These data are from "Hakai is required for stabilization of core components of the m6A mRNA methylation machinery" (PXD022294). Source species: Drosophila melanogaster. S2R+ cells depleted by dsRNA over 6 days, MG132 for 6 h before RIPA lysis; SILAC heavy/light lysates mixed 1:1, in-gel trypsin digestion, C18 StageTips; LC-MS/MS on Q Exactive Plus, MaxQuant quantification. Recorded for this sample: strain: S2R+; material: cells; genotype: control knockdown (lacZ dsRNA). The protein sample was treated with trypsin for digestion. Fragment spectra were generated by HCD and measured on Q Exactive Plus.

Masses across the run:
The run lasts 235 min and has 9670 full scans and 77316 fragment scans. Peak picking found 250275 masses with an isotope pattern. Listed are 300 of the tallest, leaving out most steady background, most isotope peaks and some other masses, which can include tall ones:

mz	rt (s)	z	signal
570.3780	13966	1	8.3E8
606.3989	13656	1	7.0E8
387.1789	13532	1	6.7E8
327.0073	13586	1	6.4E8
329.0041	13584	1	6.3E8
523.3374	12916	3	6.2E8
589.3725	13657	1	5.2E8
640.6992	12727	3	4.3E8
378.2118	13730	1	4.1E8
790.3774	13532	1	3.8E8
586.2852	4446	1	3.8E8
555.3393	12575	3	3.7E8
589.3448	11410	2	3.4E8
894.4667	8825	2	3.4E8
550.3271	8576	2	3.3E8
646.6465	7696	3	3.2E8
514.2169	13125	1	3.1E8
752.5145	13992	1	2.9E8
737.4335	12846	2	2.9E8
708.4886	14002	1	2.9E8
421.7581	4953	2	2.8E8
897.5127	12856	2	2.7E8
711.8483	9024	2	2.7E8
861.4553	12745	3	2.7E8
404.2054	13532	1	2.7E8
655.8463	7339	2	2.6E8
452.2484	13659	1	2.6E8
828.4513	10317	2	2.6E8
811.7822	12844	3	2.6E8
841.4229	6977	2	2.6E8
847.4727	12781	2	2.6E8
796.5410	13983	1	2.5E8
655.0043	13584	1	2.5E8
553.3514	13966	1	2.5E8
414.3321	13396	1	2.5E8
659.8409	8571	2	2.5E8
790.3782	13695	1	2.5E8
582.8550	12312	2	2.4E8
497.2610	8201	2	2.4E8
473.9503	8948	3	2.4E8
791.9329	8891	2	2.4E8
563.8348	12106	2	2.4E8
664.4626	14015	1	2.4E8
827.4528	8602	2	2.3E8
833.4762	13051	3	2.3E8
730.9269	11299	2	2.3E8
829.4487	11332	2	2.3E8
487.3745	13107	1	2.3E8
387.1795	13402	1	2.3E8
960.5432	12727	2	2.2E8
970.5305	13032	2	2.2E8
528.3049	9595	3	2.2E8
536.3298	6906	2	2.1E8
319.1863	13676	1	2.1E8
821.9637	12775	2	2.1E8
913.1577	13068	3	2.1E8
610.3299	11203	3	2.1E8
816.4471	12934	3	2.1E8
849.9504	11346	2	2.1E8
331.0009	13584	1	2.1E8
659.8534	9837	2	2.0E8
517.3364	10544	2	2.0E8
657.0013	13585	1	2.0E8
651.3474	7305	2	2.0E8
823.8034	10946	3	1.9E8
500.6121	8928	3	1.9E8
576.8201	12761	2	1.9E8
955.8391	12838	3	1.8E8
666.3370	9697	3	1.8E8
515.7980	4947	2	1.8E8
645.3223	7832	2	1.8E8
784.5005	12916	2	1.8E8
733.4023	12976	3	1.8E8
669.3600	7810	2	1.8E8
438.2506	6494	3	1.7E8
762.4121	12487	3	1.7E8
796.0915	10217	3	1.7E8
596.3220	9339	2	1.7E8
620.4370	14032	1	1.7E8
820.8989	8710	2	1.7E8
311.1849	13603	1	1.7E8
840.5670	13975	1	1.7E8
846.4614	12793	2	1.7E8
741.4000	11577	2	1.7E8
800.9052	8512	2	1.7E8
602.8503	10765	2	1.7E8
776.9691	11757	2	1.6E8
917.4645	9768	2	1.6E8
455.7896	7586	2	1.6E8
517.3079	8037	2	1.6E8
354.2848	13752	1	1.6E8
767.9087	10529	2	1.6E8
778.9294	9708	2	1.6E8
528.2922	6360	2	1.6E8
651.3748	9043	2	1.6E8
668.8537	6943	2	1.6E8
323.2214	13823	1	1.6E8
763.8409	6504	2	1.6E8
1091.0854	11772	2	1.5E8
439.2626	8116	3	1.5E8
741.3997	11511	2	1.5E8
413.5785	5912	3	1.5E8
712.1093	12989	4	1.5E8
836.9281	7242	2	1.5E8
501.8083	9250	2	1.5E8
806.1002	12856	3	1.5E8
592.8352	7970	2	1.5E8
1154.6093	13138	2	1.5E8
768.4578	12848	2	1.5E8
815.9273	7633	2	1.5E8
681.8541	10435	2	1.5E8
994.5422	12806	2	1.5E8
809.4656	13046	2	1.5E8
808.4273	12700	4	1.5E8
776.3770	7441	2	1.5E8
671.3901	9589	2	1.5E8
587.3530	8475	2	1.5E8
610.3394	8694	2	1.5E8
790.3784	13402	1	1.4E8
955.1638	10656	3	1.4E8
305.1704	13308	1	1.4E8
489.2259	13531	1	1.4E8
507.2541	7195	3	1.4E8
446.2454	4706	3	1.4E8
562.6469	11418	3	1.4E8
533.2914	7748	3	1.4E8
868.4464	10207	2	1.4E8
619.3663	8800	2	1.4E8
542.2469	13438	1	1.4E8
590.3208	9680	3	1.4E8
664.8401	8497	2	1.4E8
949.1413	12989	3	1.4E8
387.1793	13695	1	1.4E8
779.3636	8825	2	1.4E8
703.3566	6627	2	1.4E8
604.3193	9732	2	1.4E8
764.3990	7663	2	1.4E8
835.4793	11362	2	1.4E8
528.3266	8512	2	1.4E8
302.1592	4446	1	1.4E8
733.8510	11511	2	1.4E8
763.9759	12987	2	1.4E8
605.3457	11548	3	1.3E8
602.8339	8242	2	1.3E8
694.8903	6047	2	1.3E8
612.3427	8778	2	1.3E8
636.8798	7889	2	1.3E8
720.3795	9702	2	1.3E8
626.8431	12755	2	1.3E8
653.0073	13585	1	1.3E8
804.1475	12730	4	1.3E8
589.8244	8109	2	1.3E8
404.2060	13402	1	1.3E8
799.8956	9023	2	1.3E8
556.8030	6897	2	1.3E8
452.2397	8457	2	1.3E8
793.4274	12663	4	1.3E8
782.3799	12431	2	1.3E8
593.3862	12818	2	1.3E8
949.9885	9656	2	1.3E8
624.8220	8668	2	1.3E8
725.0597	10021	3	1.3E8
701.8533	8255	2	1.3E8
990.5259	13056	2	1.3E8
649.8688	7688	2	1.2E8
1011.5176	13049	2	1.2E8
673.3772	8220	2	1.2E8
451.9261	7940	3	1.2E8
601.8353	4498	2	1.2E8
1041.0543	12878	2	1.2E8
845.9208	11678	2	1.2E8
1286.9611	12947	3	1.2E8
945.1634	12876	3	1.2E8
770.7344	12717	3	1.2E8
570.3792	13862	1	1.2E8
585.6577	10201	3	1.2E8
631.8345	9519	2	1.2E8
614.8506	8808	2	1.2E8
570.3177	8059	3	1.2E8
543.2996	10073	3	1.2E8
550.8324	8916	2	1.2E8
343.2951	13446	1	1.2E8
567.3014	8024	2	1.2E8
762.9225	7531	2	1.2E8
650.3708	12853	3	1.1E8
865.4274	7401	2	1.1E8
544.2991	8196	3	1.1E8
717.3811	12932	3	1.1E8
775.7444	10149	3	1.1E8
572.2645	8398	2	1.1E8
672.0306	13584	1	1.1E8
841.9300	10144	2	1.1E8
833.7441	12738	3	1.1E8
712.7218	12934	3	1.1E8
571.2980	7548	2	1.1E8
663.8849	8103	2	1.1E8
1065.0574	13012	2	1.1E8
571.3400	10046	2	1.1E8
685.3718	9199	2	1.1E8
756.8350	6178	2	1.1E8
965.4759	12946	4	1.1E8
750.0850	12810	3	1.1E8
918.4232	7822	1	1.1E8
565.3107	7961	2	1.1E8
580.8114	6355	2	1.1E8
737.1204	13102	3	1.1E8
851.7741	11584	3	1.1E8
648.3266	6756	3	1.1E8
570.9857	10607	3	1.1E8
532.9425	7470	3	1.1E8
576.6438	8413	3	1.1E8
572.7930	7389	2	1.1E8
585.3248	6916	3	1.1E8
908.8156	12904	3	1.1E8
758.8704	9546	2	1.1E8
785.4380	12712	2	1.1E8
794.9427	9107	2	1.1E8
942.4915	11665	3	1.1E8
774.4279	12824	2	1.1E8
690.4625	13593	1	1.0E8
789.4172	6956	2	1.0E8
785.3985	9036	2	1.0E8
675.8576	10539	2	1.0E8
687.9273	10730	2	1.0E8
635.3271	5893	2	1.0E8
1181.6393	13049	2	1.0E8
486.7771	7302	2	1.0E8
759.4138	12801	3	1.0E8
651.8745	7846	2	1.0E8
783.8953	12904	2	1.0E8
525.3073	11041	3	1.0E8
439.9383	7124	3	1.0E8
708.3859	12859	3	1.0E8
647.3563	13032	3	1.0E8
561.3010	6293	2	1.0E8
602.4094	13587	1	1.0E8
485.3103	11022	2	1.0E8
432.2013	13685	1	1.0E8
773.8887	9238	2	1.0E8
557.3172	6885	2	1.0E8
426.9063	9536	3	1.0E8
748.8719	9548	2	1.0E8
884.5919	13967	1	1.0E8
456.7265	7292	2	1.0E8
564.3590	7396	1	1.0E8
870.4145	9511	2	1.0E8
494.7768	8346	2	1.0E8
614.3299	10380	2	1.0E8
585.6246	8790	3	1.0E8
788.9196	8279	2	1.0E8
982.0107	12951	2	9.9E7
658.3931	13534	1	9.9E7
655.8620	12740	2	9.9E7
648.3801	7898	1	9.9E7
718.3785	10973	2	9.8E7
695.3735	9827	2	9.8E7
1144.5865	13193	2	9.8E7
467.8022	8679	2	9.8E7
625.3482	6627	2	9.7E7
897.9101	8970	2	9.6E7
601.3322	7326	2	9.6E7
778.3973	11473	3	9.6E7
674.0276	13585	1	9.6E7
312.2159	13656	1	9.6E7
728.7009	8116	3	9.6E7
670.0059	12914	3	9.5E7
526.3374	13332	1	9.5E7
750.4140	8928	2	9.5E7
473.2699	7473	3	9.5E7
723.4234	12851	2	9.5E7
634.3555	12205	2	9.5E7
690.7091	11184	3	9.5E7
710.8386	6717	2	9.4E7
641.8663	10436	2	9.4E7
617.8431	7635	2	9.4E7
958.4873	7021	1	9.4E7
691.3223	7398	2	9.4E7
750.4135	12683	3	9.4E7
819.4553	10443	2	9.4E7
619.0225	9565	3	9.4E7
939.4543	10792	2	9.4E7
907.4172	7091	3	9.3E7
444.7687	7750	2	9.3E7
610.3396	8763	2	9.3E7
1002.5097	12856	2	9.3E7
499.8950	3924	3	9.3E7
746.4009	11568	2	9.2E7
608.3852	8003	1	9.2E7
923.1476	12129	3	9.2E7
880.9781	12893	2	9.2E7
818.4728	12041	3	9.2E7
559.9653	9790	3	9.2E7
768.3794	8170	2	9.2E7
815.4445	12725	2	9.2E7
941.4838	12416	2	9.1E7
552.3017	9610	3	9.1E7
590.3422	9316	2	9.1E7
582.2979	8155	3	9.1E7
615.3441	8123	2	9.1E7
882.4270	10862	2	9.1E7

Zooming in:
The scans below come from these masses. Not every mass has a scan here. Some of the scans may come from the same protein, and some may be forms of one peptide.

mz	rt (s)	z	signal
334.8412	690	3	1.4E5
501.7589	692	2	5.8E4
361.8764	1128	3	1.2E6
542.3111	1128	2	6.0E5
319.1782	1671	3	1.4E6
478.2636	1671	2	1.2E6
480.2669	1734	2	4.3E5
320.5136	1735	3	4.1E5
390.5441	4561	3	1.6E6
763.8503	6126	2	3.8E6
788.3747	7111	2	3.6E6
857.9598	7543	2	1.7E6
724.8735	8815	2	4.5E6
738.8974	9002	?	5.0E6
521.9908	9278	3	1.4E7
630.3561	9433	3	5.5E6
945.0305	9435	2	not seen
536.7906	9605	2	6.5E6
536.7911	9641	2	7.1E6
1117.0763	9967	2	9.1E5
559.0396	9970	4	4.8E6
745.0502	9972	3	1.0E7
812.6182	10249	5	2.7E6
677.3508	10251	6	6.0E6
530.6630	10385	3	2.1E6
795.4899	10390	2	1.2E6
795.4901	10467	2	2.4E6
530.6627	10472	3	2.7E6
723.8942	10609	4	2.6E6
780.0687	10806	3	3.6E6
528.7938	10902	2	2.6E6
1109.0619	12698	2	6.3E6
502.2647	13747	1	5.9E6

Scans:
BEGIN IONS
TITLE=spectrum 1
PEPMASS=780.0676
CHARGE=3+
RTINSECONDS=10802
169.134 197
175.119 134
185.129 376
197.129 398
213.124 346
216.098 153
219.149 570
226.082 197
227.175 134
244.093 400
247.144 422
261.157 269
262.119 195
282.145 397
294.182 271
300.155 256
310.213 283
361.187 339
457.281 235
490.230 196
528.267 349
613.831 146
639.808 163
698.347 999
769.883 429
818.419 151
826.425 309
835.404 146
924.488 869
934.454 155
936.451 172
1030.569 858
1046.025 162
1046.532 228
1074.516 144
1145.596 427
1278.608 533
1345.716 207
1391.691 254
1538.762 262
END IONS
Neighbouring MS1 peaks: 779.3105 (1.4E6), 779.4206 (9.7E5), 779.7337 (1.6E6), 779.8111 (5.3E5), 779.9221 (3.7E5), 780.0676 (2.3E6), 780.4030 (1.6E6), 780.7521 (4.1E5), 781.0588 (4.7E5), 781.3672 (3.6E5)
Candidates, best first:
1) VFNEPVIFLGADVTHPPAGDNK selected as M+1 - 99%
From: Protein argonaute-1 (AGO1, Q32KD4)
Interpreted peaks: 169.13 is int PV-CO; 197.13 is int PV; 216.10 is int NE-CO; 219.15 is a2; 226.08 is int NE-H2O; 244.09 is int NE; 247.14 is b2; 261.16 is y2; 262.12 is int FN; 310.21 is int PVI; 361.19 is b3; 457.28 is int PVIF; 490.23 is b4; 639.81 is y13^2; 698.35 is y7; 769.88 is y15^2; 826.43 is y16^2; 835.40 is y8; 924.49 is y18^2; 936.45 is y9; 1046.03 is y20^2; 1046.53 is y20^2 13C; 1278.61 is y13; 1391.69 is y14; 1538.76 is y15

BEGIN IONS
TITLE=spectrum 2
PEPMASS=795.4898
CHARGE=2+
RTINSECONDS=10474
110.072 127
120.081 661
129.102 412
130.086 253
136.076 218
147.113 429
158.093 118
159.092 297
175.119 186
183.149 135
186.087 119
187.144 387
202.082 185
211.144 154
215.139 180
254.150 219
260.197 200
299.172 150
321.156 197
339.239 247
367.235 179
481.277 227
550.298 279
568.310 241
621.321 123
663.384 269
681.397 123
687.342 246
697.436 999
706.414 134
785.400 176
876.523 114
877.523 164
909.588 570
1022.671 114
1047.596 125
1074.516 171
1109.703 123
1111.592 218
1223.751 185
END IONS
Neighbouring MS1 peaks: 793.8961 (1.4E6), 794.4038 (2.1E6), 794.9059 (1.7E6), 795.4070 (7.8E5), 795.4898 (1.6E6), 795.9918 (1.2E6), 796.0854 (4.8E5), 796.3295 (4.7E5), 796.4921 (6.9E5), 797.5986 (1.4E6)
Candidates, best first:
1) [Delta:H(2)C(2)]-LGGINSILVPSIRPK - 85%
From: Protein argonaute-1 (AGO1, Q32KD4)
Interpreted peaks: 129.10 is y1-H2O; 130.09 is y1-NH3; 147.11 is y1; 202.08 is int NS; 254.15 is b3; 339.24 is a4; 367.24 is b4; 481.28 is b5; 550.30 is b6-H2O; 568.31 is b6; 663.38 is b7-H2O; 681.40 is b7; 697.44 is y6; 876.52 is b9-NH3; 909.59 is y8; 1022.67 is y9; 1109.70 is y10; 1223.75 is y11

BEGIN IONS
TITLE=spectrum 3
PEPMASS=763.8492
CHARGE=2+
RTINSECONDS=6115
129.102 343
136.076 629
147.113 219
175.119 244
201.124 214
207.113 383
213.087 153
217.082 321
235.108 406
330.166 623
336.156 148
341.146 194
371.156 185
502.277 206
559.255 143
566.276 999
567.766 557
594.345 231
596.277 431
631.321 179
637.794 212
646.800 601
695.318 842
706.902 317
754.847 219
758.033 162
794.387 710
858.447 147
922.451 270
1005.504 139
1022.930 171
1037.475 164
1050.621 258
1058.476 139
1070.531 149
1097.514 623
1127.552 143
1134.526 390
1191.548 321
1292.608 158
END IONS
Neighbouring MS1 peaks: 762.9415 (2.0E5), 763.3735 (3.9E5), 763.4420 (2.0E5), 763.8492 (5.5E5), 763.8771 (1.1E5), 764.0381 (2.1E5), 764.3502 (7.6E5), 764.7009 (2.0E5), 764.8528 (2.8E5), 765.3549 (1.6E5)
Candidates, best first:
1) YATGPDQVEPM[Oxidation]FR - 99%
From: Protein argonaute-1 (AGO1, Q32KD4)
Interpreted peaks: 136.08 is Imm-Y; 175.12 is y1; 207.11 is a2; 213.09 is int PD; 235.11 is b2; 336.16 is b3; 341.15 is int PDQ; 371.16 is int TGPD; 502.28 is y4-CH4SO; 559.26 is y9-NH3^2; 566.28 is y4; 567.77 is y9^2; 596.28 is y10^2; 631.32 is y5-CH4SO; 637.79 is y11-H2O^2; 646.80 is y11^2; 695.32 is y5; 754.85 is precursor-H2O^2; 794.39 is y6; 858.45 is y7-CH4SO; 922.45 is y7; 1037.48 is y8; 1058.48 is b10; 1070.53 is y9-CH4SO; 1127.55 is y10-CH4SO; 1134.53 is y9; 1191.55 is y10

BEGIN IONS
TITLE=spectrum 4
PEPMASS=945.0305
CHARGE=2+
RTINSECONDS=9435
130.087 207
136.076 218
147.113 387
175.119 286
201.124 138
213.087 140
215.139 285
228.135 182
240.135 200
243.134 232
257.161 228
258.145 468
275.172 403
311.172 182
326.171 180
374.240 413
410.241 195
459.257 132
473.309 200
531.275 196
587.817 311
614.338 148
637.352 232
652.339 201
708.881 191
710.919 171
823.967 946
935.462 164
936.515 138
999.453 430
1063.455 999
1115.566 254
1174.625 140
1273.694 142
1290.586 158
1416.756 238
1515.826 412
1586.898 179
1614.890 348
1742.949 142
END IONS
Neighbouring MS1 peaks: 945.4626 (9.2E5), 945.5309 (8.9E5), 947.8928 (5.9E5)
Candidates, best first:
1) LEPEYRPGITFIVVQK - 90%
From: Protein argonaute-1 (AGO1, Q32KD4)
Interpreted peaks: 130.09 is y1-NH3; 136.08 is Imm-Y; 147.11 is y1; 215.14 is a2; 228.14 is int VQ; 243.13 is b2; 257.16 is y2-H2O; 258.15 is y2-NH3; 275.17 is y2; 374.24 is y3; 473.31 is y4; 652.34 is b11^2; 708.88 is b12^2; 710.92 is y12^2; 823.97 is y14^2; 936.52 is precursor-NH3^2; 1416.76 is b12; 1515.83 is b13; 1586.90 is a14; 1614.89 is b14; 1742.95 is b15

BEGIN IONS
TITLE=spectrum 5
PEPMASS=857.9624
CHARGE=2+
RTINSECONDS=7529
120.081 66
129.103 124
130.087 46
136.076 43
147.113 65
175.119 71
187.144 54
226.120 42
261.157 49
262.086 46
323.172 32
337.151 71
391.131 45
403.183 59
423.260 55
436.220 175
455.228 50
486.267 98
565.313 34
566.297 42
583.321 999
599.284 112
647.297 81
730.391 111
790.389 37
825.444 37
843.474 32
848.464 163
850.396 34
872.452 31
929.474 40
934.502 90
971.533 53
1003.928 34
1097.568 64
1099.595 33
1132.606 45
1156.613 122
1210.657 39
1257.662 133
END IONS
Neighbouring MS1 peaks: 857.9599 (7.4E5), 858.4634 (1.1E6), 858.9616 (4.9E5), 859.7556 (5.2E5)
Candidates, best first:
1) VSTGLTGQQLFPPQNK - 99%
From: Protein argonaute-1 (AGO1, Q32KD4)
Interpreted peaks: 120.08 is Imm-F; 129.10 is y1-H2O; 130.09 is y1-NH3; 147.11 is y1; 226.12 is int PQ; 261.16 is y2; 323.17 is int PPQ; 486.27 is y4; 566.30 is y5-NH3; 583.32 is y5; 730.39 is y6; 843.47 is y7; 872.45 is b9; 971.53 is y8; 1099.60 is y9; 1132.61 is b11; 1156.61 is y10; 1257.66 is y11

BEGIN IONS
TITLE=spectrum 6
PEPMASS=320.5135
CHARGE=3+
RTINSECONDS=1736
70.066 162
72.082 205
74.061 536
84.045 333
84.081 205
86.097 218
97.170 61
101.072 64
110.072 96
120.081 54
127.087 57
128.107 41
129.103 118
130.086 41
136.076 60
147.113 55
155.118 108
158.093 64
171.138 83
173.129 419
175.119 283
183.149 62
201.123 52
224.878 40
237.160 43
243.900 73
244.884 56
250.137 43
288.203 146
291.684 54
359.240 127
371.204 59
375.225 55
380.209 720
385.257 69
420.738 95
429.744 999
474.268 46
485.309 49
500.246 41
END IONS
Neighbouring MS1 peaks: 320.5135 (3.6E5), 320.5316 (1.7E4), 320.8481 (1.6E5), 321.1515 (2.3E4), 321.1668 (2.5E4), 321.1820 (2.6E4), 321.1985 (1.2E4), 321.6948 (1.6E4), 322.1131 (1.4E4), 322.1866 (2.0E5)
Candidates, best first:
1) TVREDALR - 99%
From: Protein argonaute-1 (AGO1, Q32KD4)
Interpreted peaks: 72.08 is Imm-V; 74.06 is a1; 84.05 is Imm-E-H2O; 86.10 is Imm-L/I; 158.09 is y1-NH3; 173.13 is a2; 175.12 is y1; 201.12 is b2; 288.20 is y2; 359.24 is y3; 371.20 is y6-H2O^2; 380.21 is y6^2; 420.74 is y7-H2O^2; 429.74 is y7^2; 474.27 is y4; 500.25 is int VRED

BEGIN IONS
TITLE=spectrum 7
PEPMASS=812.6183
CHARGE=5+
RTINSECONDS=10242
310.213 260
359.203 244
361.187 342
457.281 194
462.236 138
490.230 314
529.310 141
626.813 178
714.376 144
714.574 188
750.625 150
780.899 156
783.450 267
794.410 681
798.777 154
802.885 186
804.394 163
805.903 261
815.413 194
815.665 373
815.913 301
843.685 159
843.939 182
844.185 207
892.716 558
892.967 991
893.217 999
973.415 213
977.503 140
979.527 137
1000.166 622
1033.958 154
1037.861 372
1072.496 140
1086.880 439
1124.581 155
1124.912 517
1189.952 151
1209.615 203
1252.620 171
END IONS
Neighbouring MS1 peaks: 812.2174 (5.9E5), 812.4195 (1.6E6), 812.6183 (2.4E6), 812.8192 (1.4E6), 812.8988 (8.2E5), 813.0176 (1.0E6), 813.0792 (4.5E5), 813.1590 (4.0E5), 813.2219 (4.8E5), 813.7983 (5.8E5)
Candidates, best first:
1) VFNEPVIFLGADVTHPPAGDNKKPSIAAVVGSM[Oxidation]DAHPSR selected as M+2 - 85%
From: Protein argonaute-1 (AGO1, Q32KD4)
Interpreted peaks: 310.21 is int PVI; 359.20 is y3; 361.19 is b3; 457.28 is int PVIF; 462.24 is a4; 490.23 is b4; 805.90 is y16^2; 973.42 is y9; 1000.17 is y30^3; 1037.86 is y31^3; 1086.88 is y32^3; 1124.58 is y33^3; 1124.91 is y33^3 13C; 1189.95 is y35^3; 1209.62 is y24^2

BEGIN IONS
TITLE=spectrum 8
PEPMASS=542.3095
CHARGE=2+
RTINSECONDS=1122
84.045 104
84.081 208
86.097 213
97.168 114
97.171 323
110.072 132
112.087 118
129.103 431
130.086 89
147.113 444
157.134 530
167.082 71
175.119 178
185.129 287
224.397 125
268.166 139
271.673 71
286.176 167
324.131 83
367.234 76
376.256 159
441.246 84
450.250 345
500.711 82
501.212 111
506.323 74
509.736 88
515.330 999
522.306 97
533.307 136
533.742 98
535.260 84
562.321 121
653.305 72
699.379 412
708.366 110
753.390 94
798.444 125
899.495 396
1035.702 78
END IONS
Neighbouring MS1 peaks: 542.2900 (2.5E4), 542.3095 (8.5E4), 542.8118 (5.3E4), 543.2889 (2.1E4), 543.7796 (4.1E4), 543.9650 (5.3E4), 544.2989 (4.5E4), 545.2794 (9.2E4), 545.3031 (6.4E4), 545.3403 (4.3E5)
Candidates, best first:
1) AITVHADTKK - 99%
From: Protein argonaute-1 (AGO1, Q32KD4)
Interpreted peaks: 84.08 is Imm-K-NH3; 86.10 is Imm-L/I; 110.07 is Imm-H; 129.10 is y1-H2O; 130.09 is y1-NH3; 147.11 is y1; 157.13 is a2; 185.13 is b2; 268.17 is b3-H2O; 286.18 is b3; 324.13 is int HAD; 367.23 is b4-H2O; 376.26 is y3; 441.25 is y8-H2O^2; 450.25 is y8^2; 522.31 is b5; 533.31 is precursor-H2O^2; 562.32 is y5; 699.38 is y6; 708.37 is b7; 798.44 is y7; 899.50 is y8

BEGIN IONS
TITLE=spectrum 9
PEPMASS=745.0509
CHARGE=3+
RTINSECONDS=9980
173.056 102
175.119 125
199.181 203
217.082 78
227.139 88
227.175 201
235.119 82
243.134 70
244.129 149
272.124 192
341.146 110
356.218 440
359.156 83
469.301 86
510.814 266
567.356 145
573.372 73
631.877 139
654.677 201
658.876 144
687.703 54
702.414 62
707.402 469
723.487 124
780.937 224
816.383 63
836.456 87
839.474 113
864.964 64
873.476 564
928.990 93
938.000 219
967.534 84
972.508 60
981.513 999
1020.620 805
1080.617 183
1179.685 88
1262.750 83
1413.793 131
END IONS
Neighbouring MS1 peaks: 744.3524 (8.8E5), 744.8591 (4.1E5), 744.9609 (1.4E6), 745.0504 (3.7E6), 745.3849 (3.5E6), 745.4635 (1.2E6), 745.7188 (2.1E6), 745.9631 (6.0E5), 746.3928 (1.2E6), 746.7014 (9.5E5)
Candidates, best first:
1) DGVSEGQFPHVLQHELTAIR - 99%
From: Protein argonaute-1 (AGO1, Q32KD4)
Interpreted peaks: 173.06 is b2; 175.12 is y1; 217.08 is int SE; 235.12 is int PH; 243.13 is int EL; 244.13 is a3; 272.12 is b3; 341.15 is b4-H2O; 359.16 is b4; 573.37 is y5; 654.68 is y17^3; 658.88 is y11^2; 687.70 is y18^3; 702.41 is y6; 707.40 is y12^2; 780.94 is y13^2; 836.46 is y14-NH3^2; 839.47 is y7; 864.96 is y15-NH3^2; 873.48 is y15^2; 928.99 is y16-H2O^2; 938.00 is y16^2; 967.53 is y8; 972.51 is y17-H2O^2; 981.51 is y17^2; 1080.62 is y9; 1179.69 is y10; 1413.79 is y12

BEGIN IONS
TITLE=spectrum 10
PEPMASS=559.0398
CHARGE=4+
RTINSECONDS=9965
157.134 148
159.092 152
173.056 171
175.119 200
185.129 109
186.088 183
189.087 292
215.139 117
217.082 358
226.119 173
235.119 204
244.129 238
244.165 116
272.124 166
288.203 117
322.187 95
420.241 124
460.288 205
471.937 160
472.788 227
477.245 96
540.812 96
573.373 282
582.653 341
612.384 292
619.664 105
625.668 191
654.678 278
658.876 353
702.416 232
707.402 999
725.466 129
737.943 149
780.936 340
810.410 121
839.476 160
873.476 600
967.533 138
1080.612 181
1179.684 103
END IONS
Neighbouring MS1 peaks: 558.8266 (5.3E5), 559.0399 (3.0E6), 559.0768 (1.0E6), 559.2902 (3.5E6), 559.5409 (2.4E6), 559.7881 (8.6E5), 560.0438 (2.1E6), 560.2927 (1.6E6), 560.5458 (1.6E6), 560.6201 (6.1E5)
Same neutral mass as scan 9, in a different charge state and at about the same time. The peaks in common include that scan's y8, y9, y10, y11^2, y12^2, y13^2, y15^2 and y17^3.
Candidates, best first:
1) DGVSEGQFPHVLQHELTAIR - 99%
From: Protein argonaute-1 (AGO1, Q32KD4)
Interpreted peaks: 157.13 is int AI-CO; 173.06 is b2; 175.12 is y1; 185.13 is int AI; 186.09 is int GQ; 189.09 is int SE-CO; 215.14 is int LT; 217.08 is int SE; 235.12 is int PH; 244.13 is a3; 272.12 is b3; 288.20 is y2; 420.24 is y7^2; 460.29 is y4; 471.94 is y12^3; 540.81 is y9^2; 573.37 is y5; 582.65 is y15^3; 625.67 is y16^3; 654.68 is y17^3; 658.88 is y11^2; 702.42 is y6; 707.40 is y12^2; 780.94 is y13^2; 839.48 is y7; 873.48 is y15^2; 967.53 is y8; 1080.61 is y9; 1179.68 is y10

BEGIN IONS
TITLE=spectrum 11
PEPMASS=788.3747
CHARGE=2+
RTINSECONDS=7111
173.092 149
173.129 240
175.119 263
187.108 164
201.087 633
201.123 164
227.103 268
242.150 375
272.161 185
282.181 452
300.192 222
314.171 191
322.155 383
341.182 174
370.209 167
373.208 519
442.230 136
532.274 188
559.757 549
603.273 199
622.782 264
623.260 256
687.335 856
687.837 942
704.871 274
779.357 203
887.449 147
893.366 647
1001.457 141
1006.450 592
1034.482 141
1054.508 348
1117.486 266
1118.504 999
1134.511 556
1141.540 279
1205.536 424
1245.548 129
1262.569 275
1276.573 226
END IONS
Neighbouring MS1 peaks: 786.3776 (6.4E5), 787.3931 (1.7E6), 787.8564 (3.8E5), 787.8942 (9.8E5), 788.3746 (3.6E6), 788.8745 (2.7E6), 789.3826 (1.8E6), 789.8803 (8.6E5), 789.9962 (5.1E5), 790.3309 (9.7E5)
Candidates, best first:
1) VSLASPNQGVWDM[Oxidation]R - 90%
From: Protein argonaute-1 (AGO1, Q32KD4)
Interpreted peaks: 175.12 is y1; 187.11 is b2; 272.16 is int SLA; 282.18 is b3-H2O; 300.19 is b3; 322.16 is y2; 559.76 is y9^2; 603.27 is y10^2; 623.26 is y4; 779.36 is y6; 1054.51 is y9-CH4SO; 1118.50 is y9; 1141.54 is y10-CH4SO; 1205.54 is y10; 1276.57 is y11

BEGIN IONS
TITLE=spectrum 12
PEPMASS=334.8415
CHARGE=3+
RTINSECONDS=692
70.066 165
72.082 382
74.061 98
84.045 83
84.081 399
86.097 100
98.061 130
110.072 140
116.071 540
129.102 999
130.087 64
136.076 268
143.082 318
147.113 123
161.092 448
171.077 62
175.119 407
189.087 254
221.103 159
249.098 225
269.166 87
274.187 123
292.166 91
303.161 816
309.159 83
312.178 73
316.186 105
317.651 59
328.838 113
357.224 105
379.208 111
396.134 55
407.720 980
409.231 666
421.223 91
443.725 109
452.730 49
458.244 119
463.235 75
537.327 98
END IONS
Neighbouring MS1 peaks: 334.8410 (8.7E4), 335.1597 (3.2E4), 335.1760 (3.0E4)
Candidates, best first:
1) STGGYKPHR - 99%
From: Protein argonaute-1 (AGO1, Q32KD4)
Interpreted peaks: 70.07 is Imm-P; 74.06 is Imm-T; 84.08 is Imm-K-NH3; 110.07 is Imm-H; 136.08 is Imm-Y; 161.09 is a2; 171.08 is b2-H2O; 175.12 is y1; 189.09 is b2; 269.17 is y4^2; 292.17 is int YK; 312.18 is y2; 328.84 is precursor-H2O^3; 379.21 is y6^2; 407.72 is y7^2; 409.23 is y3; 458.24 is y8^2; 537.33 is y4

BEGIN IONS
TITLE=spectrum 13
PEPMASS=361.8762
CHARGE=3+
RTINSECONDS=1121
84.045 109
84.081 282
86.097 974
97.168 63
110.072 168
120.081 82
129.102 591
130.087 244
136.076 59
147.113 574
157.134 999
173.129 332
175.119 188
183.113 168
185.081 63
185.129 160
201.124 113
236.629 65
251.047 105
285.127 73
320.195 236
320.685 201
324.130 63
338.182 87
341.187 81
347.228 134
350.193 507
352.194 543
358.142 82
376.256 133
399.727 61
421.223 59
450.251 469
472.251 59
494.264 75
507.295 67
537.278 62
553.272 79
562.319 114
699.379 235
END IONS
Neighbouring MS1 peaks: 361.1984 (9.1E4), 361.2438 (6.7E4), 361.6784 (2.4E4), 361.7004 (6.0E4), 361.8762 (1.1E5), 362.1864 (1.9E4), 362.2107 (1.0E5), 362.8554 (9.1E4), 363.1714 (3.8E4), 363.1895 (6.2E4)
Same neutral mass as scan 8, in a different charge state and at about the same time. Recurring here: scan 8's b2, y1, y3, y5, y6 and y8^2.
Candidates, best first:
1) AITVHADTKK - 99%
From: Protein argonaute-1 (AGO1, Q32KD4)
Interpreted peaks: 84.08 is Imm-K-NH3; 86.10 is Imm-L/I; 110.07 is Imm-H; 129.10 is y1-H2O; 130.09 is y1-NH3; 147.11 is y1; 157.13 is a2; 173.13 is int TV-CO; 183.11 is int TV-H2O; 185.13 is b2; 201.12 is int TV; 324.13 is int HAD; 338.18 is int TVH; 341.19 is y6-H2O^2; 350.19 is y6^2; 376.26 is y3; 399.73 is y7^2; 450.25 is y8^2; 562.32 is y5; 699.38 is y6

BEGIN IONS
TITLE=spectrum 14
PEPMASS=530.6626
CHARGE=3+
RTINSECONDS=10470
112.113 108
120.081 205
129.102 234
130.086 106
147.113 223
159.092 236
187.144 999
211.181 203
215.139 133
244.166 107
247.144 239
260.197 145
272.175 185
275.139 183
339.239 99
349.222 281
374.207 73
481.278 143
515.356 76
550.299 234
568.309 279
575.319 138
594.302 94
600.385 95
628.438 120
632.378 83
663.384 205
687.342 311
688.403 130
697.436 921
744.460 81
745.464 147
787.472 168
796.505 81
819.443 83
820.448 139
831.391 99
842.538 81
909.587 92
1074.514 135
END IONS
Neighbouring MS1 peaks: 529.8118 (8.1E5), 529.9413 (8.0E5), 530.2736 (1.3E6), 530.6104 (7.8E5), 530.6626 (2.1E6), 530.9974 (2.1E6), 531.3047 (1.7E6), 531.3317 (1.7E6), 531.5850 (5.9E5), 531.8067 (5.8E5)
Same neutral mass as scan 2, at another charge and at about the same time. Recurring here: that scan's b5, b6, y1, y6 and y8.
Candidates, best first:
1) [Delta:H(2)C(2)]-LGGINSILVPSIRPK - 90%
From: Protein argonaute-1 (AGO1, Q32KD4)
Interpreted peaks: 112.11 is a1; 129.10 is y1-H2O; 130.09 is y1-NH3; 147.11 is y1; 244.17 is y2; 349.22 is y6^2; 481.28 is b5; 550.30 is b6-H2O; 568.31 is b6; 600.39 is y5; 663.38 is b7-H2O; 697.44 is y6; 796.51 is y7; 909.59 is y8

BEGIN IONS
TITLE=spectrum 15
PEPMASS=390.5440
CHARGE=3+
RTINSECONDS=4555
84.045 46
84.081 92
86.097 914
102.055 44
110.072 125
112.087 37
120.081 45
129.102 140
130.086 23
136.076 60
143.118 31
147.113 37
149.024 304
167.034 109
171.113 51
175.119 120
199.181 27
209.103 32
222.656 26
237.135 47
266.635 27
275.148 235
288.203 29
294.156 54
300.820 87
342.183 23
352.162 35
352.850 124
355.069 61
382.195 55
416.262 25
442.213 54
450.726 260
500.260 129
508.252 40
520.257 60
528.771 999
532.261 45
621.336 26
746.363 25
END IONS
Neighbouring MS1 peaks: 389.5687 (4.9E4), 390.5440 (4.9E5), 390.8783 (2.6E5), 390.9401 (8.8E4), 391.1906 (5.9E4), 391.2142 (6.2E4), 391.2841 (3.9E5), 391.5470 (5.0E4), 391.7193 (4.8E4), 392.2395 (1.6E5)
Candidates, best first: unassigned

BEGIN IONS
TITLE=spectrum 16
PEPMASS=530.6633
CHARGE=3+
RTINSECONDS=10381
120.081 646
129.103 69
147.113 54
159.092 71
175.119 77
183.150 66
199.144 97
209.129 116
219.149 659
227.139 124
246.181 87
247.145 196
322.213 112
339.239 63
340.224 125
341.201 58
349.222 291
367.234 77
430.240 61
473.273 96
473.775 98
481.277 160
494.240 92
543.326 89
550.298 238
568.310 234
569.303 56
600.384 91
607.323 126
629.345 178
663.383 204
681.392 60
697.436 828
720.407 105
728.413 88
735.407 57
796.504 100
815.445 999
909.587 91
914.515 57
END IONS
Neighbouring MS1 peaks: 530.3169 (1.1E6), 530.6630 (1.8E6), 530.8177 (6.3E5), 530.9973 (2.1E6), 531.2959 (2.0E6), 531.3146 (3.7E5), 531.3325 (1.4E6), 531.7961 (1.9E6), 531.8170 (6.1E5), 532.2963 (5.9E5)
Same precursor as scan 14. Recurring here: that scan's b5, b6, y1, y5, y6, y6^2, y7 and y8.
Candidates, best first:
1) [Delta:H(2)C(2)]-LGGINSILVPSIRPK - 90%
From: Protein argonaute-1 (AGO1, Q32KD4)
Interpreted peaks: 129.10 is y1-H2O; 147.11 is y1; 227.14 is y2-NH3; 339.24 is a4; 349.22 is y6^2; 367.23 is b4; 481.28 is b5; 550.30 is b6-H2O; 568.31 is b6; 600.38 is y5; 663.38 is b7-H2O; 681.39 is b7; 697.44 is y6; 796.50 is y7; 909.59 is y8

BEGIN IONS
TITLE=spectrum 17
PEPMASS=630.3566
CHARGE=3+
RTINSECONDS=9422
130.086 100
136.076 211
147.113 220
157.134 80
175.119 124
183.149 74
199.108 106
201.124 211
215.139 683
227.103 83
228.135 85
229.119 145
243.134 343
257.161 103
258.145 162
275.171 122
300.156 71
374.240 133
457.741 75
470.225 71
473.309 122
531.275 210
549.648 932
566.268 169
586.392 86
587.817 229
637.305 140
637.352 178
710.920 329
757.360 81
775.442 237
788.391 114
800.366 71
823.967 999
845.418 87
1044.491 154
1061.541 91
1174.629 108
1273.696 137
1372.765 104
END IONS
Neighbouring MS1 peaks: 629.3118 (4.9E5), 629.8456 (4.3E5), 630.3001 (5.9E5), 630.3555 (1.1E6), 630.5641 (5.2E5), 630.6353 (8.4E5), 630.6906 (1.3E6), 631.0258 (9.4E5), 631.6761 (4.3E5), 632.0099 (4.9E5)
Same neutral mass as scan 4, at another charge and at about the same time. Shared peaks include scan 4's b2, y1, y2, y3, y4, y12^2 and y14^2.
Candidates, best first:
1) LEPEYRPGITFIVVQK - 99%
From: Protein argonaute-1 (AGO1, Q32KD4)
Interpreted peaks: 130.09 is y1-NH3; 136.08 is Imm-Y; 147.11 is y1; 199.11 is int EP-CO; 215.14 is a2; 227.10 is int EP; 228.14 is int VQ; 243.13 is b2; 257.16 is y2-H2O; 258.15 is y2-NH3; 275.17 is y2; 374.24 is y3; 473.31 is y4; 549.65 is y14^3; 586.39 is y5; 710.92 is y12^2; 775.44 is y13^2; 788.39 is b6; 823.97 is y14^2

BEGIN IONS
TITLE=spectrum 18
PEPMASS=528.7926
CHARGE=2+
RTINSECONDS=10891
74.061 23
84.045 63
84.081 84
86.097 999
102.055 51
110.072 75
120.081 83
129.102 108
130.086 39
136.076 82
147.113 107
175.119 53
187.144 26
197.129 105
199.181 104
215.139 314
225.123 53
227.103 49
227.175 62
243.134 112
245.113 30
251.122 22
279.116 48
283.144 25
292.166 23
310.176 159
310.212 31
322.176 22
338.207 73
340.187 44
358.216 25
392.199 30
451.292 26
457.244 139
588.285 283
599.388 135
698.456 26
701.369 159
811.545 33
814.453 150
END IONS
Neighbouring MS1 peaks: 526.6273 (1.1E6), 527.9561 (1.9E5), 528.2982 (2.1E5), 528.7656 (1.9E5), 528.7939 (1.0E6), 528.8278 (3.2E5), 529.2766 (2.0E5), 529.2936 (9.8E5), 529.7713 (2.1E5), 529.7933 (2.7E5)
Candidates, best first:
1) ELLIMFYK - 99%
From: Protein argonaute-1 (AGO1, Q32KD4)
Interpreted peaks: 84.05 is Imm-E-H2O; 84.08 is Imm-K-NH3; 86.10 is Imm-L/I; 102.06 is a1; 120.08 is Imm-F; 129.10 is y1-H2O; 130.09 is y1-NH3; 136.08 is Imm-Y; 147.11 is y1; 199.18 is int LL-CO; 215.14 is a2; 225.12 is b2-H2O; 227.18 is int LL; 243.13 is b2; 251.12 is int MF-CO; 279.12 is int MF; 292.17 is y2-H2O; 310.18 is y2; 338.21 is b3-H2O; 358.22 is int LIM; 392.20 is int IMF; 451.29 is b4-H2O; 457.24 is y3; 588.29 is y4; 701.37 is y5; 814.45 is y6

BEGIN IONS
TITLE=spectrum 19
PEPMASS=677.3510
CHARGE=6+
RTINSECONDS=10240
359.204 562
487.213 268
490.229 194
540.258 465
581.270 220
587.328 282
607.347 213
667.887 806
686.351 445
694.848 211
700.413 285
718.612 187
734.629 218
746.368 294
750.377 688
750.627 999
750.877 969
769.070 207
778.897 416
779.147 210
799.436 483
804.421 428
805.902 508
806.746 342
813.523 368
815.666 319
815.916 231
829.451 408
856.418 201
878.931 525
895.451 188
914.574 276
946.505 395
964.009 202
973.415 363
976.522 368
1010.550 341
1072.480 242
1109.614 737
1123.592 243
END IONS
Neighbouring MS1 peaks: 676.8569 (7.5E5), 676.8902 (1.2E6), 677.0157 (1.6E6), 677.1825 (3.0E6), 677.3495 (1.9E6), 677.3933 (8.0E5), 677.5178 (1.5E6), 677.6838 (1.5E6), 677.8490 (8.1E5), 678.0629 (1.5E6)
Candidates, best first:
1) VFNEPVIFLGADVTHPPAGDNKKPSIAAVVGSM[Oxidation]DAHPSR selected as M+2 - 55%
From: Protein argonaute-1 (AGO1, Q32KD4), if the peptide is right
Interpreted peaks: 359.20 is y3; 487.21 is y9^2; 490.23 is b4; 686.35 is b6; 799.44 is b7; 805.90 is y16^2; 806.75 is y24^3; 946.51 is b8; 973.42 is y9; 1072.48 is y10

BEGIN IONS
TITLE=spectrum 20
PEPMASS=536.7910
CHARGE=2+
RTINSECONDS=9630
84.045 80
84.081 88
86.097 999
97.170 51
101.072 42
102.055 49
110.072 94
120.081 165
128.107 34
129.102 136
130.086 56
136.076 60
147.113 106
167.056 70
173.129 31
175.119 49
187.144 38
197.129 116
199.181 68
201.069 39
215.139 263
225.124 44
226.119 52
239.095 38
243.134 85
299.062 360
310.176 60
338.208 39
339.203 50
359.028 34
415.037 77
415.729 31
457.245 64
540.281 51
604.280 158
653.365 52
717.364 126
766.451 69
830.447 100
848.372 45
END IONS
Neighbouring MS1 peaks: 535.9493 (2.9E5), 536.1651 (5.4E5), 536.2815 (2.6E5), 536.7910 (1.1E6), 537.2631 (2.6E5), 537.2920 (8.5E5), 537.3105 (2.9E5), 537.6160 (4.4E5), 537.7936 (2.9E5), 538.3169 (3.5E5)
Against scan 18, the neutral mass is about 16.00 Da heavier. Recurring here: scan 18's b2, y1, y2 and y3. Moved by the same mass: that scan's y4 to 604.28, y5 to 717.36, y6 to 830.45.
Candidates, best first:
1) ELLIM[Oxidation]FYK - 99%
From: Protein argonaute-1 (AGO1, Q32KD4)
Interpreted peaks: 84.05 is Imm-E-H2O; 84.08 is Imm-K-NH3; 86.10 is Imm-L/I; 102.06 is a1; 120.08 is Imm-F; 129.10 is y1-H2O; 130.09 is y1-NH3; 136.08 is Imm-Y; 147.11 is y1; 215.14 is a2; 225.12 is b2-H2O; 243.13 is b2; 310.18 is y2; 338.21 is b3-H2O; 415.73 is y6^2; 457.25 is y3; 540.28 is y4-CH4SO; 604.28 is y4; 653.37 is y5-CH4SO; 717.36 is y5; 766.45 is y6-CH4SO; 830.45 is y6

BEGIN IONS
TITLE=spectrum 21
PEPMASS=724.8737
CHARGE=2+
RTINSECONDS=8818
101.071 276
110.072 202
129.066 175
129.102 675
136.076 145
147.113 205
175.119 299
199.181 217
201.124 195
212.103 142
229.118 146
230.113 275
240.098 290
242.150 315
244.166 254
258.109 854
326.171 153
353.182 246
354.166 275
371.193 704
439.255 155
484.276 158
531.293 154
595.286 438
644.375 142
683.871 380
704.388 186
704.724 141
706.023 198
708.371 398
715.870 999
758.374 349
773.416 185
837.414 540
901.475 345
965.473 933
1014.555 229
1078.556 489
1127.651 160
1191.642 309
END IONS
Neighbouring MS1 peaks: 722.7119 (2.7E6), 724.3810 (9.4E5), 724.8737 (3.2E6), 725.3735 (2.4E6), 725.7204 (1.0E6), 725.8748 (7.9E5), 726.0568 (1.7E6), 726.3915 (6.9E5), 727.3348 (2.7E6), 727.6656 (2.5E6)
Candidates, best first:
1) QEIIQELSSM[Oxidation]VR - 99%
From: Protein argonaute-1 (AGO1, Q32KD4)
Interpreted peaks: 101.07 is a1; 175.12 is y1; 201.12 is int LS; 230.11 is a2; 240.10 is b2-H2O; 242.15 is int IQ; 258.11 is b2; 353.18 is b3-H2O; 354.17 is b3-NH3; 371.19 is b3; 484.28 is b4; 595.29 is y5; 644.38 is y6-CH4SO; 708.37 is y6; 715.87 is precursor-H2O^2; 773.42 is y7-CH4SO; 837.41 is y7; 901.48 is y8-CH4SO; 965.47 is y8; 1014.56 is y9-CH4SO; 1078.56 is y9; 1191.64 is y10

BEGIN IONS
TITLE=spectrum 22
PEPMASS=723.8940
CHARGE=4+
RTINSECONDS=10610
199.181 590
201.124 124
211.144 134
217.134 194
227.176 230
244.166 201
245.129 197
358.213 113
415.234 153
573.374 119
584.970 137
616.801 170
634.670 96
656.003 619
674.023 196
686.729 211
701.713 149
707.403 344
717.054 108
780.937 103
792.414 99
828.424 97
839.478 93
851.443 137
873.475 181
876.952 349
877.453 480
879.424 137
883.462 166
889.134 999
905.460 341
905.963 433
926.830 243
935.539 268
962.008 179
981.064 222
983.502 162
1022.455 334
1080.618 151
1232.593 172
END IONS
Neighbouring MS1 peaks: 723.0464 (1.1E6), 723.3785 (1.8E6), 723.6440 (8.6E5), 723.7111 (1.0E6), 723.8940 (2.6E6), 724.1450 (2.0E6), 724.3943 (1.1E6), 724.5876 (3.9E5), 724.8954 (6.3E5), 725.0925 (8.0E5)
Candidates, best first:
1) IILYRDGVSEGQFPHVLQHELTAIR selected as M+1 - 90%
From: Protein argonaute-1 (AGO1, Q32KD4)
Interpreted peaks: 199.18 is a2; 227.18 is b2; 573.37 is y5; 707.40 is y12^2; 780.94 is y13^2; 839.48 is y7; 851.44 is y22^3; 873.48 is y15^2; 889.13 is y23^3; 926.83 is y24^3; 1080.62 is y9

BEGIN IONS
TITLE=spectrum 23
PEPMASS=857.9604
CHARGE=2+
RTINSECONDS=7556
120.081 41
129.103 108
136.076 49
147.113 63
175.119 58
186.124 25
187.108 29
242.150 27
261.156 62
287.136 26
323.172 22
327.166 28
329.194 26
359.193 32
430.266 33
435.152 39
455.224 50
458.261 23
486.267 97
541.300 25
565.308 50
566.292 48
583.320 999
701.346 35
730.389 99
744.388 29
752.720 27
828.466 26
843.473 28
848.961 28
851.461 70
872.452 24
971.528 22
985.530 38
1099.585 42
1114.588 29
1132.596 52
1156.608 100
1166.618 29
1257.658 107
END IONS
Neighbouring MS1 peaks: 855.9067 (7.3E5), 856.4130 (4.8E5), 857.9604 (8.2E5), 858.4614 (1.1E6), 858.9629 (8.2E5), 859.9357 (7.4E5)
Same precursor as scan 5 and at about the same time. Recurring here: scan 5's y4, y5, y6, y7, y8, y9, y10 and y11.
Candidates, best first:
1) VSTGLTGQQLFPPQNK - 99%
From: Protein argonaute-1 (AGO1, Q32KD4)
Interpreted peaks: 120.08 is Imm-F; 129.10 is y1-H2O; 147.11 is y1; 187.11 is b2; 242.15 is int QL; 261.16 is y2; 287.14 is int TGQ; 323.17 is int PPQ; 327.17 is b4-H2O; 359.19 is int STGL; 430.27 is a5; 458.26 is b5; 486.27 is y4; 541.30 is b6-H2O; 566.29 is y5-NH3; 583.32 is y5; 730.39 is y6; 744.39 is b8; 843.47 is y7; 848.96 is precursor-H2O^2; 872.45 is b9; 971.53 is y8; 985.53 is b10; 1099.59 is y9; 1114.59 is b11-H2O; 1132.60 is b11; 1156.61 is y10; 1257.66 is y11

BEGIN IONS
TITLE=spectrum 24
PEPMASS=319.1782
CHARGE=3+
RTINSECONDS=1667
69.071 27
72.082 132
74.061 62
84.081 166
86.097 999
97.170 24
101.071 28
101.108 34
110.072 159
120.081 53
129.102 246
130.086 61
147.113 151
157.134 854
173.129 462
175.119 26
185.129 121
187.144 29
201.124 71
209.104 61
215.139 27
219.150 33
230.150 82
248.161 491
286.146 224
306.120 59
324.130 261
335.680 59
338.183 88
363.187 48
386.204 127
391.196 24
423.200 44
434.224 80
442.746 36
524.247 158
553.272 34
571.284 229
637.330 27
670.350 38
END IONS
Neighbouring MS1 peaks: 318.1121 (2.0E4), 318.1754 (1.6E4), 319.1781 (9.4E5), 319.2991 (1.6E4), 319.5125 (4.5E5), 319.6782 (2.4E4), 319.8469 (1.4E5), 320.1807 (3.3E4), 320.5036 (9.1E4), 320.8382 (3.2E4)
Relative to scan 8, this peptide measures about 128.09 Da lighter. Recurring here: scan 8's b2 and y1. Shifted by that mass, divided by the ion's charge: scan 8's y3 to 248.16 (y2 here), y5 to 434.22 (y4 here), y6 to 571.28 (y5 here), y7 to 670.35 (y6 here), y8^2 to 386.20 (y7^2 here).
Candidates, best first:
1) AITVHADTK - 99%
From: Protein argonaute-1 (AGO1, Q32KD4)
Interpreted peaks: 72.08 is Imm-V; 74.06 is y1^2; 84.08 is Imm-K-NH3; 86.10 is Imm-L/I; 101.11 is Imm-K; 110.07 is Imm-H; 129.10 is y1-H2O; 130.09 is y1-NH3; 147.11 is y1; 157.13 is a2; 173.13 is int TV-CO; 185.13 is b2; 187.14 is int IT-CO; 201.12 is int TV; 209.10 is y4-NH3^2; 215.14 is int IT; 230.15 is y2-H2O; 248.16 is y2; 286.15 is y5^2; 324.13 is int HAD; 335.68 is y6^2; 338.18 is int TVH; 363.19 is y3; 386.20 is y7^2; 423.20 is int VHAD; 434.22 is y4; 442.75 is y8^2; 553.27 is y5-H2O; 571.28 is y5; 670.35 is y6

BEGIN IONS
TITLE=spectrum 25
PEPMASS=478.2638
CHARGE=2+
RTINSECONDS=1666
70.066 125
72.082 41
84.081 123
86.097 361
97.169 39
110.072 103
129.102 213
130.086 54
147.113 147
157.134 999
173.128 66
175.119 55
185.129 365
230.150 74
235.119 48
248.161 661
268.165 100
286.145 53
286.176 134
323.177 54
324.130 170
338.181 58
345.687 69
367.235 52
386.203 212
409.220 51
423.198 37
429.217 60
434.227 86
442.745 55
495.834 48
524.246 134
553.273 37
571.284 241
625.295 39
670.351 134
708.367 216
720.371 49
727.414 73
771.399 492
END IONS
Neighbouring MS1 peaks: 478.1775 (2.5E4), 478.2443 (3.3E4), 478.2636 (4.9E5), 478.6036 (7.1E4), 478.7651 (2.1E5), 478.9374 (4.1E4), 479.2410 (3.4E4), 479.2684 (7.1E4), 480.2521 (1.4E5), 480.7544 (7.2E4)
Same neutral mass as scan 24, in a different charge state and at about the same time. The peaks in common include scan 24's y1, y2, y4, y5, y5^2, y6, y7^2 and y8^2.
Candidates, best first:
1) AITVHADTK - 99%
From: Protein argonaute-1 (AGO1, Q32KD4)
Interpreted peaks: 72.08 is Imm-V; 84.08 is Imm-K-NH3; 86.10 is Imm-L/I; 110.07 is Imm-H; 129.10 is y1-H2O; 130.09 is y1-NH3; 147.11 is y1; 157.13 is a2; 185.13 is b2; 230.15 is y2-H2O; 248.16 is y2; 268.17 is b3-H2O; 286.15 is y5^2; 286.18 is b3; 324.13 is int HAD; 338.18 is int TVH; 367.24 is b4-H2O; 386.20 is y7^2; 409.22 is int TVHA; 423.20 is int VHAD; 434.23 is y4; 442.75 is y8^2; 553.27 is y5-H2O; 571.28 is y5; 670.35 is y6; 708.37 is b7; 771.40 is y7

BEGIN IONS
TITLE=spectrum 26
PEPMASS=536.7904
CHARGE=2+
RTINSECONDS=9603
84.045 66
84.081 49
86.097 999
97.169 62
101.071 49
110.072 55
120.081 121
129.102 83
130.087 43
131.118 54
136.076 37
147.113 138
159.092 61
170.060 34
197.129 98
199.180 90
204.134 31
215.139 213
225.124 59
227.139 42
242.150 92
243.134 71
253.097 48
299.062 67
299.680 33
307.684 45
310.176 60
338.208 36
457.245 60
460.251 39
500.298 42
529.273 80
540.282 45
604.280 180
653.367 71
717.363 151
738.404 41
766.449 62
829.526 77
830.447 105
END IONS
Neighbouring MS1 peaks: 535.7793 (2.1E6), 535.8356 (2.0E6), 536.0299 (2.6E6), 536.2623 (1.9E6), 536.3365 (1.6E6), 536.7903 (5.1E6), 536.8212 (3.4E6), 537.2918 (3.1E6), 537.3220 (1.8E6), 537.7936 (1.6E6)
The same precursor as scan 20 and at about the same time. Recurring here: scan 20's b2, y1, y2, y3, y4, y5 and y6.
Candidates, best first:
1) ELLIM[Oxidation]FYK - 99%
From: Protein argonaute-1 (AGO1, Q32KD4)
Interpreted peaks: 84.05 is Imm-E-H2O; 84.08 is Imm-K-NH3; 86.10 is Imm-L/I; 120.08 is Imm-F; 129.10 is y1-H2O; 130.09 is y1-NH3; 136.08 is Imm-Y; 147.11 is y1; 215.14 is a2; 225.12 is b2-H2O; 243.13 is b2; 310.18 is y2; 338.21 is b3-H2O; 457.25 is y3; 540.28 is y4-CH4SO; 604.28 is y4; 653.37 is y5-CH4SO; 717.36 is y5; 766.45 is y6-CH4SO; 830.45 is y6

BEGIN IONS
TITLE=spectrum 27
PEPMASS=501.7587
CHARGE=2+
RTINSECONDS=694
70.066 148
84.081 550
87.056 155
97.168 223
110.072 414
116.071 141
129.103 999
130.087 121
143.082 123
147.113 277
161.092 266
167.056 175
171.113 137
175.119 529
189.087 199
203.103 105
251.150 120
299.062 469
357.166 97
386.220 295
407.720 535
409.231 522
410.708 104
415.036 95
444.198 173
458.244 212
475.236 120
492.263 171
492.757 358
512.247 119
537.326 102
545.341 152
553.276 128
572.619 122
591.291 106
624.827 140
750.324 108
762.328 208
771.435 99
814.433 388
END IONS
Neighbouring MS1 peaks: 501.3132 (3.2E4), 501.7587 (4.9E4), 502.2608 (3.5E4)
Same neutral mass as scan 12, in a different charge state and at about the same time. Recurring here: scan 12's b2, y1, y3, y4, y7^2 and y8^2.
Candidates, best first:
1) STGGYKPHR - 98%
From: Protein argonaute-1 (AGO1, Q32KD4)
Interpreted peaks: 70.07 is Imm-P; 84.08 is Imm-K-NH3; 110.07 is Imm-H; 161.09 is a2; 175.12 is y1; 189.09 is b2; 407.72 is y7^2; 409.23 is y3; 458.24 is y8^2; 492.76 is precursor-H2O^2; 537.33 is y4; 814.43 is y7

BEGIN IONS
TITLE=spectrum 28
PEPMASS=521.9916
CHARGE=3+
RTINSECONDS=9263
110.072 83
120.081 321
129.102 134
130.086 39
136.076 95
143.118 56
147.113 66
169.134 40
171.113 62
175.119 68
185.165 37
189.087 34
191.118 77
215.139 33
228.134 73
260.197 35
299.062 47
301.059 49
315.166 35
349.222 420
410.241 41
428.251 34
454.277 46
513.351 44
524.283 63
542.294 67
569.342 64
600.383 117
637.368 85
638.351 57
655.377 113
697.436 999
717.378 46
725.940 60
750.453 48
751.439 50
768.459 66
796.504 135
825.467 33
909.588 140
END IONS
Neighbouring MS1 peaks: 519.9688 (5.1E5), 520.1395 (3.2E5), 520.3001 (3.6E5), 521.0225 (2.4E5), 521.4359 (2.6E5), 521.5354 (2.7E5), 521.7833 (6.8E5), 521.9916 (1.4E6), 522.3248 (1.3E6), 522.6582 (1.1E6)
Relative to scan 2, this peptide measures about 26.01 Da lighter. Recurring here: that scan's y1, y6 and y8. Moved by the same mass: that scan's b3 to 228.13, b6 to 542.29, b7 to 655.38.
Candidates, best first:
1) LGGINSILVPSIRPK - 99%
From: Protein argonaute-1 (AGO1, Q32KD4)
Interpreted peaks: 129.10 is y1-H2O; 130.09 is y1-NH3; 143.12 is a2; 147.11 is y1; 171.11 is b2; 228.13 is b3; 315.17 is int INS; 349.22 is y6^2; 428.25 is int INSI; 454.28 is int PSIR; 513.35 is y4; 524.28 is b6-H2O; 542.29 is b6; 600.38 is y5; 637.37 is b7-H2O; 638.35 is b7-NH3; 655.38 is b7; 697.44 is y6; 725.94 is y14^2; 750.45 is b8-H2O; 751.44 is b8-NH3; 768.46 is b8; 796.50 is y7; 909.59 is y8

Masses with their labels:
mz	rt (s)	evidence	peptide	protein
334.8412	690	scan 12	STGGYKPHR	AGO1
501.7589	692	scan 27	STGGYKPHR	AGO1
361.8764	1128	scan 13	AITVHADTKK	AGO1
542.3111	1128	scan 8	AITVHADTKK	AGO1
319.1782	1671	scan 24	AITVHADTK	AGO1
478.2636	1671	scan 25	AITVHADTK	AGO1
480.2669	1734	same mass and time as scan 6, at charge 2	TVREDALR	AGO1
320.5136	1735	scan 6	TVREDALR	AGO1
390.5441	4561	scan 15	unknown	-
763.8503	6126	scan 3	YATGPDQVEPM[Oxidation]FR	AGO1
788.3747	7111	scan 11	VSLASPNQGVWDM[Oxidation]R	AGO1
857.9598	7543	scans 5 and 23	VSTGLTGQQLFPPQNK	AGO1
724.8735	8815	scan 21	QEIIQELSSM[Oxidation]VR	AGO1
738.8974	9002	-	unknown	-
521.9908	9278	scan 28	LGGINSILVPSIRPK	AGO1
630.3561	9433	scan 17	LEPEYRPGITFIVVQK	AGO1
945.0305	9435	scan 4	LEPEYRPGITFIVVQK	AGO1
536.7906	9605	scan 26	ELLIM[Oxidation]FYK	AGO1
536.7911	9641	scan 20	ELLIM[Oxidation]FYK	AGO1
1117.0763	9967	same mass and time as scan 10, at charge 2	DGVSEGQFPHVLQHELTAIR	AGO1
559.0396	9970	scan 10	DGVSEGQFPHVLQHELTAIR	AGO1
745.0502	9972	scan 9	DGVSEGQFPHVLQHELTAIR	AGO1
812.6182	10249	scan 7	VFNEPVIFLGADVTHPPAGDNKKPSIAAVVGSM[Oxidation]DAHPSR selected as M+2	AGO1
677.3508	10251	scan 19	VFNEPVIFLGADVTHPPAGDNKKPSIAAVVGSM[Oxidation]DAHPSR selected as M+2 (uncertain)	AGO1, if the peptide is right
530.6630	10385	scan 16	[Delta:H(2)C(2)]-LGGINSILVPSIRPK	AGO1
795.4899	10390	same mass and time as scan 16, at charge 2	[Delta:H(2)C(2)]-LGGINSILVPSIRPK	AGO1
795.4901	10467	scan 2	[Delta:H(2)C(2)]-LGGINSILVPSIRPK	AGO1
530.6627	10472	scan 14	[Delta:H(2)C(2)]-LGGINSILVPSIRPK	AGO1
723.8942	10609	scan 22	IILYRDGVSEGQFPHVLQHELTAIR selected as M+1	AGO1
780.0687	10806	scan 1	VFNEPVIFLGADVTHPPAGDNK selected as M+1	AGO1
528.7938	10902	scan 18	ELLIMFYK	AGO1
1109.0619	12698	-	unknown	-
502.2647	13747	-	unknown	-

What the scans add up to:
- Scans 1, 2, 3, 4, 5, 6, 7, 8, 9, 10, 11, 12, 13, 14, 16, 17, 18, 20, 21, 22, 23, 24, 25, 26, 27 and 28: 15 peptides of Protein argonaute-1 (AGO1, Q32KD4). These scans cover residues 533-562, 585-592, 618-630, 695-748, 760-813, 819-834 and 970-979 of its 984 residues. Scan 19 may belong here too.